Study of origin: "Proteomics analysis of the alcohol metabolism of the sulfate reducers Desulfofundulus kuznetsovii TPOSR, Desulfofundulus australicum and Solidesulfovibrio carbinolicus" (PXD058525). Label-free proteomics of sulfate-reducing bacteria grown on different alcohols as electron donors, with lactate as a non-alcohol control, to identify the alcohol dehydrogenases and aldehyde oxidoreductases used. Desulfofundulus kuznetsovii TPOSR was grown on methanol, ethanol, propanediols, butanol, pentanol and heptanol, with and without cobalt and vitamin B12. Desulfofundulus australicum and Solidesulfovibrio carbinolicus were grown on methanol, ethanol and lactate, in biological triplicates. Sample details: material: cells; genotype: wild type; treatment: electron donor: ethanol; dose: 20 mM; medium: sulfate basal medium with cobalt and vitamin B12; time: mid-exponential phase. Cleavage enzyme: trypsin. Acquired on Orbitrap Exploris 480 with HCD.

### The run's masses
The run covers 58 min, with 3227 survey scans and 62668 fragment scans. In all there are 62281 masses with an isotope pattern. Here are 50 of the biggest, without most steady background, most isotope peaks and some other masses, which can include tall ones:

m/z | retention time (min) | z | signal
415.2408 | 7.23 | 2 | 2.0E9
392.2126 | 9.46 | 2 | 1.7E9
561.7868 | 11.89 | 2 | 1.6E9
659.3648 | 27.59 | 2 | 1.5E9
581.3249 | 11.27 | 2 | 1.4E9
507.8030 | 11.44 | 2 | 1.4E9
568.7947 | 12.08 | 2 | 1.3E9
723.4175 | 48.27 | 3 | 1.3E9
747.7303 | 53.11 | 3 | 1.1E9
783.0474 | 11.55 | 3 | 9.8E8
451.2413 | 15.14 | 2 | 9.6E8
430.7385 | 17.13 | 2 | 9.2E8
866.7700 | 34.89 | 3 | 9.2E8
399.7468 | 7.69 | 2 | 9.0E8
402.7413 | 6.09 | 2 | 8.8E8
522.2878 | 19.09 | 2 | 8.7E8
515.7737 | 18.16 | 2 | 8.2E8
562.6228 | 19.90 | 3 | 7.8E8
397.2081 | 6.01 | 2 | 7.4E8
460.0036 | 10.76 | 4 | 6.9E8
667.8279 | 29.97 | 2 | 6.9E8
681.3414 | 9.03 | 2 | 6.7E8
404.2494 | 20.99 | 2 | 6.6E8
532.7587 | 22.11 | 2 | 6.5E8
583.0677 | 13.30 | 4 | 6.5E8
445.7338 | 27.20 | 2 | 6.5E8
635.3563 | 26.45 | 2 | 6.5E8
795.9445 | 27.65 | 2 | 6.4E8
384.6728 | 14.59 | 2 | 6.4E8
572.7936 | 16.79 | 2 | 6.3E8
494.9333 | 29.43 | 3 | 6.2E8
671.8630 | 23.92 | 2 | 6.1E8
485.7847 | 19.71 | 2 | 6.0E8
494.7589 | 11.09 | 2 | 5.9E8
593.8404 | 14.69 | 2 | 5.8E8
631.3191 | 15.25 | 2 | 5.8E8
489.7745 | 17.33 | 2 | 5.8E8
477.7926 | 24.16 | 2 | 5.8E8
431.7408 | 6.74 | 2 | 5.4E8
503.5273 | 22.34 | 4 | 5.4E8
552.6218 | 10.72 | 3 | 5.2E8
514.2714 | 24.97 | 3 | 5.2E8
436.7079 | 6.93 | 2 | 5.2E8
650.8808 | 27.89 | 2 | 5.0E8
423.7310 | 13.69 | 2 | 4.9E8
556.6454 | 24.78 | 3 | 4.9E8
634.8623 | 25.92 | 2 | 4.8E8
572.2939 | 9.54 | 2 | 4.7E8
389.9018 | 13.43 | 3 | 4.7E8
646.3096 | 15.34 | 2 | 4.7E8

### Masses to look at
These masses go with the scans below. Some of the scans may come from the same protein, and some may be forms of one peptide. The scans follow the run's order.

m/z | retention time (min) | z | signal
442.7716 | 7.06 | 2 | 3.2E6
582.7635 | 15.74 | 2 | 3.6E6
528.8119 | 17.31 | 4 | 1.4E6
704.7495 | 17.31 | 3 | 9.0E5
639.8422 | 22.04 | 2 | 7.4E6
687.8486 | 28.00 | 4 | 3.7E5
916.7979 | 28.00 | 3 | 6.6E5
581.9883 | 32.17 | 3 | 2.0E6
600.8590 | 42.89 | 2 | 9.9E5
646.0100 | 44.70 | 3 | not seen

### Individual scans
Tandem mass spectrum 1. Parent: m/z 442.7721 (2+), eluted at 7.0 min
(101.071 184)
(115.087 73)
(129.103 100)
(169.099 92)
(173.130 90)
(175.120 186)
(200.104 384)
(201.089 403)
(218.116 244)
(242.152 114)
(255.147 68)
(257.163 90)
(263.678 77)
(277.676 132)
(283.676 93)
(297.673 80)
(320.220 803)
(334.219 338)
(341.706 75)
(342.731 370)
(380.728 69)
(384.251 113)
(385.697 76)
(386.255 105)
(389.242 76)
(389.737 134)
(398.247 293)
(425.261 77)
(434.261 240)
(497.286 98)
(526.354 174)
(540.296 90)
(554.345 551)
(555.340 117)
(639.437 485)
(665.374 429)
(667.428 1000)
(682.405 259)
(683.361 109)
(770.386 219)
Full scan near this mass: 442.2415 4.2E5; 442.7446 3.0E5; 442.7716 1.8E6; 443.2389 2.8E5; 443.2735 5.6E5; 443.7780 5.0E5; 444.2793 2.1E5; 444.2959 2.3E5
ID: unidentified

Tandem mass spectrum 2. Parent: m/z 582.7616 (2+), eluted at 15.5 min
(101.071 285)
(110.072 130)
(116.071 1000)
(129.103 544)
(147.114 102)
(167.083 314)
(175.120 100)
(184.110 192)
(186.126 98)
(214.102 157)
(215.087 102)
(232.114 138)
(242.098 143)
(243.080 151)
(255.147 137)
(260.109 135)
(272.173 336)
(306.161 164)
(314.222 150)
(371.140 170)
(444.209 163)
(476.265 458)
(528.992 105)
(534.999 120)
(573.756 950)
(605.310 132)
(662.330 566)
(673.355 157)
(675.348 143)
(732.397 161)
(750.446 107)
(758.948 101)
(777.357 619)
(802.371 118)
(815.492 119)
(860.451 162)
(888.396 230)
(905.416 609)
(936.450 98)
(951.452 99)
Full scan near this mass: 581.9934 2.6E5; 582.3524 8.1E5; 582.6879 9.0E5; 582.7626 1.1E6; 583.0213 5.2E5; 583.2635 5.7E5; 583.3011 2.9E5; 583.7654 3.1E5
ID: QMQDGEGFPR
ID confidence: very strong
Other possibilities: none close
Fragment annotation:
parent-18^2: 573.756
y7: 777.357
y8: 905.416
y6: 662.330
y4: 476.265
y2: 272.173
a1: 101.071
y8-17: 888.396
b3-17: 371.140
y8-18^2: 444.209
b2-17: 243.080
b2-18: 242.098
a2: 232.114
y2-17: 255.147
b2: 260.109
y5: 605.310
y1: 175.120

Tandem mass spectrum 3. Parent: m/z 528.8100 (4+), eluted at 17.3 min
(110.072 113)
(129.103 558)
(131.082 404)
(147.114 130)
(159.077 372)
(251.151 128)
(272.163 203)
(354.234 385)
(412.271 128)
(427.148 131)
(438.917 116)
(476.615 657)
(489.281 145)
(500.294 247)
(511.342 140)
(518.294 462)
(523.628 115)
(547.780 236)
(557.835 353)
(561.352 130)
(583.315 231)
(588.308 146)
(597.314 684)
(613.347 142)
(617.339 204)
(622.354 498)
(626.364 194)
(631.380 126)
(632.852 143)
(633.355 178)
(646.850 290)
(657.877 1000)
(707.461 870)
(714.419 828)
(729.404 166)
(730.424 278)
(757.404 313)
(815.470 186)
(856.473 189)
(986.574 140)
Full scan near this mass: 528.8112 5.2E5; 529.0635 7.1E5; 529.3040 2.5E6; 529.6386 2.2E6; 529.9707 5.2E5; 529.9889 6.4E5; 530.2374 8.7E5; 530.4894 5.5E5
ID: HLEELKGTGEVVLPVVHKK
ID confidence: strong
Other possibilities: none close
Fragment annotation:
y6: 707.461
b11^2: 597.314
y1-18: 129.103
y6^2: 354.234
b12^2: 646.850
b10^2: 547.780
b11-18^2: 588.308
b17^3: 613.347
y4: 511.342
y1: 147.114
internal-PVVHK: 561.352
y3: 412.271
b2: 251.151
imm. H: 110.072

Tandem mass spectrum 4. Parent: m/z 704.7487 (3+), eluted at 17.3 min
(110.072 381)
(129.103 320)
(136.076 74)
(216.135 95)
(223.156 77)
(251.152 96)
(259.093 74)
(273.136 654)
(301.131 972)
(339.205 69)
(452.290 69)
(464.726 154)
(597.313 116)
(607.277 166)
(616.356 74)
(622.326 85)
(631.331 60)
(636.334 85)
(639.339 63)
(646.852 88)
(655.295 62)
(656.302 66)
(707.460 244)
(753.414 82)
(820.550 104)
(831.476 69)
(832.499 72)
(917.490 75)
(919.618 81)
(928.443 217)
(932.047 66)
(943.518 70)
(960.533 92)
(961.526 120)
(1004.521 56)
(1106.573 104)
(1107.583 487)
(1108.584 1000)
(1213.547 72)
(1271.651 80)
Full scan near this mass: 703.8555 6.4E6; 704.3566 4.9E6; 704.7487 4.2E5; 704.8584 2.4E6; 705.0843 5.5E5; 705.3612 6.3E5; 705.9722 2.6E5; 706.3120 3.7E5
The same neutral mass as scan 3, in a different charge state and at about the same time. Shared peaks include that scan's b2, b11^2, b12^2 and y6.
ID: HLEELKGTGEVVLPVVHKK
ID confidence: strong
Other possibilities: none close
Fragment annotation:
imm. H: 110.072
y1-18: 129.103
y6: 707.460
b11^2: 597.313
y7: 820.550
b2: 251.152
b12^2: 646.852
b5: 622.326
y8: 919.618
a2: 223.156

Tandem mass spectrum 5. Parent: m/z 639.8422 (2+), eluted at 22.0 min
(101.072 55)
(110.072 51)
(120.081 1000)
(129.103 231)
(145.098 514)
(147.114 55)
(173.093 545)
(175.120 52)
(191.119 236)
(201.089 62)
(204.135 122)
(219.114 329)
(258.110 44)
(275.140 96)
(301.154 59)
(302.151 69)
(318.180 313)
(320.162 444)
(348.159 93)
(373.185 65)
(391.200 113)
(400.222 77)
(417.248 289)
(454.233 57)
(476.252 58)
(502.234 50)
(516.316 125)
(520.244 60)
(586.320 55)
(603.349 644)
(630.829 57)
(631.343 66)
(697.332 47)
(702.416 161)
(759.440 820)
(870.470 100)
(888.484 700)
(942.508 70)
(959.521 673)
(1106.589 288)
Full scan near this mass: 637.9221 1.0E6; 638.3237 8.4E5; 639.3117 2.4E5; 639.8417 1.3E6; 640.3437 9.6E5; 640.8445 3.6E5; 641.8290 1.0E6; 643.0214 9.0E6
ID: TAFAEGVSVVNGK
ID confidence: very strong
Other possibilities: none close
Fragment annotation:
imm. F: 120.081
y8: 759.440
y9: 888.484
y10: 959.521
y6: 603.349
b2: 173.093
a2: 145.098
b3: 320.162
internal-AF: 219.114
y3: 318.180
y4: 417.248
y11: 1106.589
internal-AF-28: 191.119
y1-18: 129.103
y7: 702.416
y5: 516.316
y2: 204.135
b4: 391.200
y9-18: 870.470
internal-FAE: 348.159
y4-17: 400.222
b3-18: 302.151
internal-AE: 201.089
b5: 520.244
y3-17: 301.154
y1: 147.114
y6-17: 586.320
b5-18: 502.234
internal-AEG: 258.110

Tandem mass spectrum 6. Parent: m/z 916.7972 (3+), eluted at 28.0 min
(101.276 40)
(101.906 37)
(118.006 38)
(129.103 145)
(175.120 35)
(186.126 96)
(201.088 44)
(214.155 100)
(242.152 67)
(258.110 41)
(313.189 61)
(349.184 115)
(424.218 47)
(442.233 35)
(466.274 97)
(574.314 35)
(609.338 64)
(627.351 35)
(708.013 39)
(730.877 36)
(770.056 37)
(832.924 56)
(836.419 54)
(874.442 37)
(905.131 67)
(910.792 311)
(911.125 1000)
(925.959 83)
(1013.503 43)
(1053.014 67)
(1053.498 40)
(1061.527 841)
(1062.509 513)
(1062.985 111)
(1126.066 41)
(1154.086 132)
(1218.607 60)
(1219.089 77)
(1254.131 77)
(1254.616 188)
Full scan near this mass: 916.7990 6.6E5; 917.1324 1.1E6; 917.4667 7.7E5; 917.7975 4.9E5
ID: QLAEGKPSSWGFSPETDIVRVDSSR
ID confidence: strong
Other possibilities: none close
Fragment annotation:
parent-17^3: 911.125
y19^2: 1061.527
parent-18^3: 910.792
y21^2: 1154.086
y3: 349.184
a2: 214.155
y8^2: 466.274
internal-GK: 186.126
y16^2: 925.959
y23^2: 1254.131
y19-17^2: 1053.014
b2: 242.152
b6-18: 609.338
b3: 313.189
y22^2: 1218.607
y15^2: 832.924
y23^3: 836.419
b4-18: 424.218
internal-AE: 201.088
internal-AEG: 258.110
y13^2: 730.877
y10^2: 574.314
b4: 442.233
b6: 627.351
y1: 175.120

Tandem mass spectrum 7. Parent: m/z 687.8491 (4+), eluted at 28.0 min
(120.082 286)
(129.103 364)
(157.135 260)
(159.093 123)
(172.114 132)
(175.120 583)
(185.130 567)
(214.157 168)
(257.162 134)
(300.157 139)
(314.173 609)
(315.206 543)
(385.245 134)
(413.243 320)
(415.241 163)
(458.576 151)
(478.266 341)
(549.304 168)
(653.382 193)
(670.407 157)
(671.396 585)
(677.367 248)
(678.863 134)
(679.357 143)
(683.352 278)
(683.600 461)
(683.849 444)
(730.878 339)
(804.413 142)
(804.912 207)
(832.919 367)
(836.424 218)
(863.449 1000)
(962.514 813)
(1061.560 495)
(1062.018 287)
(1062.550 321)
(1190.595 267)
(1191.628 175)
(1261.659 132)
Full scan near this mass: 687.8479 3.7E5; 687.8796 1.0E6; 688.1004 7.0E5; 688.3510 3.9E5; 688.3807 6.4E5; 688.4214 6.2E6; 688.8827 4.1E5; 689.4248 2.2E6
Same neutral mass as scan 6, at another charge and at about the same time. Recurring here: scan 6's y1, y13^2, y15^2 and y23^3.
ID: QLAEGKPSSWGFSPETDIVRVDSSR
ID confidence: strong
Other possibilities: none close
Fragment annotation:
y1: 175.120
parent-17^4: 683.600
parent-17^4 iso1: 683.849
y15^2: 832.919
y13^2: 730.878
imm. F: 120.082
parent-18^4: 683.352
y23^3: 836.424
y14^2 iso1: 804.912
a2: 214.157
y12^3: 458.576
y14^2: 804.413
imm. W: 159.093
Probable co-eluting peptide: LAEVVWQAYPAK/2 at m/z 687.88, with b2 185.130, b3 314.173, y3 315.206, b4 413.243, y4 478.266, y5 549.304, y6 677.367, y7 863.449, y8 962.514, y11 1261.659

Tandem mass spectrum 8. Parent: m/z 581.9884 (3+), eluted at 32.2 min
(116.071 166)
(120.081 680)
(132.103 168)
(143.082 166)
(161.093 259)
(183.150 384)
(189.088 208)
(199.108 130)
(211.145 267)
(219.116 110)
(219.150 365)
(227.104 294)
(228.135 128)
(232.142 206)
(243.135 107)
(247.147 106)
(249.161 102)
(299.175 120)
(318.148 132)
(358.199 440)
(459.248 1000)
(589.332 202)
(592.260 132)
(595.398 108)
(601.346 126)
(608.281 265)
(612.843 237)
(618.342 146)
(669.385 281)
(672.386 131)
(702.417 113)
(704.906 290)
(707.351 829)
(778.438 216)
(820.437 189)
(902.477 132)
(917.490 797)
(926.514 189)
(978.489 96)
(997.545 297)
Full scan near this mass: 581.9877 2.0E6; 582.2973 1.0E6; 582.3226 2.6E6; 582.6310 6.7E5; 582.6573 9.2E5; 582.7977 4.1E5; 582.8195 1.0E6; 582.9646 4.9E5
ID: STFAINIASHLGSLGGAK
ID confidence: strong
Other possibilities: none close
Fragment annotation:
imm. F: 120.081
y11: 997.545
y15^2: 704.906
y14^2: 669.385
a2: 161.093
y13^2: 612.843
y16^2: 778.438
b2: 189.088
y7: 589.332
y10: 926.514
y17-17^2: 820.437
b3-18: 318.148
internal-LGG: 228.135
internal-AIN: 299.175
y8: 702.417

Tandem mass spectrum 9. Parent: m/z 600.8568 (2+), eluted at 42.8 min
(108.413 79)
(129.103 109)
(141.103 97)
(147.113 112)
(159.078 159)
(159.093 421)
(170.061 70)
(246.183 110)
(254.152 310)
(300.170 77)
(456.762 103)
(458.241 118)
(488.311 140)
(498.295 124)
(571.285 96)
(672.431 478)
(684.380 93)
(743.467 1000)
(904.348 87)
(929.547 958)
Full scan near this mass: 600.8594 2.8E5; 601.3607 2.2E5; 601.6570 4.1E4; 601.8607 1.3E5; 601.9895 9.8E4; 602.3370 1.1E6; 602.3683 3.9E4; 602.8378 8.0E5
ID: ASIWAALELVK
ID confidence: very strong
Other possibilities: none close
Fragment annotation:
y7: 743.467
y8: 929.547
y6: 672.431
imm. W: 159.093
b3-18: 254.152
b2: 159.078
y4: 488.311
b4: 458.241
y1: 147.113
y2: 246.183
y1-18: 129.103
y8-17^2: 456.762
internal-IW: 300.170

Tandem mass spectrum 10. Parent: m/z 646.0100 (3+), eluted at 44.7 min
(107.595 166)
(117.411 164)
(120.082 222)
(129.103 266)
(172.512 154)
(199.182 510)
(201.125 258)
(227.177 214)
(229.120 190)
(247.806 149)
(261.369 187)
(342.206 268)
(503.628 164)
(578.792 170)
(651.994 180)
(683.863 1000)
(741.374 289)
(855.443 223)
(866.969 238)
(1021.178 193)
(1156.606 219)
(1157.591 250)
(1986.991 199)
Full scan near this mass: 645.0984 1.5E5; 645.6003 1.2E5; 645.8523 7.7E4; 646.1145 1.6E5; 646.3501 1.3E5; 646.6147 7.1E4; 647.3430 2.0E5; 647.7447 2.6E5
ID: LLDLDPLGYLHGSTFFK
ID confidence: strong
Other possibilities: none close
Fragment annotation:
y12^2: 683.863
a2: 199.182
y13^2: 741.374
b3: 342.206
y1-18: 129.103
internal-LD-28: 201.125
y15^2: 855.443
imm. F: 120.082
b2: 227.177
internal-LD: 229.120
y10^2: 578.792

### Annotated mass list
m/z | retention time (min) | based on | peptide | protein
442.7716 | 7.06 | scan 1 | not assigned | -
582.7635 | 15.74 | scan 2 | QMQDGEGFPR | CobQ/CobB/MinD/ParA nucleotide binding domain-containing protein (A0A4P6HQS3)
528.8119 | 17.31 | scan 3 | HLEELKGTGEVVLPVVHKK | CobQ/CobB/MinD/ParA nucleotide binding domain-containing protein (A0A4P6HQS3)
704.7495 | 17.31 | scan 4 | HLEELKGTGEVVLPVVHKK | CobQ/CobB/MinD/ParA nucleotide binding domain-containing protein (A0A4P6HQS3)
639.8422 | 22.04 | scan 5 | TAFAEGVSVVNGK | CobQ/CobB/MinD/ParA nucleotide binding domain-containing protein (A0A4P6HQS3)
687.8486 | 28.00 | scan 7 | QLAEGKPSSWGFSPETDIVRVDSSR | CobQ/CobB/MinD/ParA nucleotide binding domain-containing protein (A0A4P6HQS3)
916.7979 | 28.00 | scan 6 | QLAEGKPSSWGFSPETDIVRVDSSR | CobQ/CobB/MinD/ParA nucleotide binding domain-containing protein (A0A4P6HQS3)
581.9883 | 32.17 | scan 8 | STFAINIASHLGSLGGAK | CobQ/CobB/MinD/ParA nucleotide binding domain-containing protein (A0A4P6HQS3)
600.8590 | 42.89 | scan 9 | ASIWAALELVK | CobQ/CobB/MinD/ParA nucleotide binding domain-containing protein (A0A4P6HQS3)
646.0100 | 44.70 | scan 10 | LLDLDPLGYLHGSTFFK | CobQ/CobB/MinD/ParA nucleotide binding domain-containing protein (A0A4P6HQS3)

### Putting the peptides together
- Scans 2, 3, 4, 5, 6, 7, 8, 9 and 10: 7 peptides of CobQ/CobB/MinD/ParA nucleotide binding domain-containing protein (C3Y92_20610, A0A4P6HQS3, Solidesulfovibrio carbinolicus). These scans cover residues 26-43, 46-87, 148-157, 174-192, 197-209 and 220-230 of its 233 residues.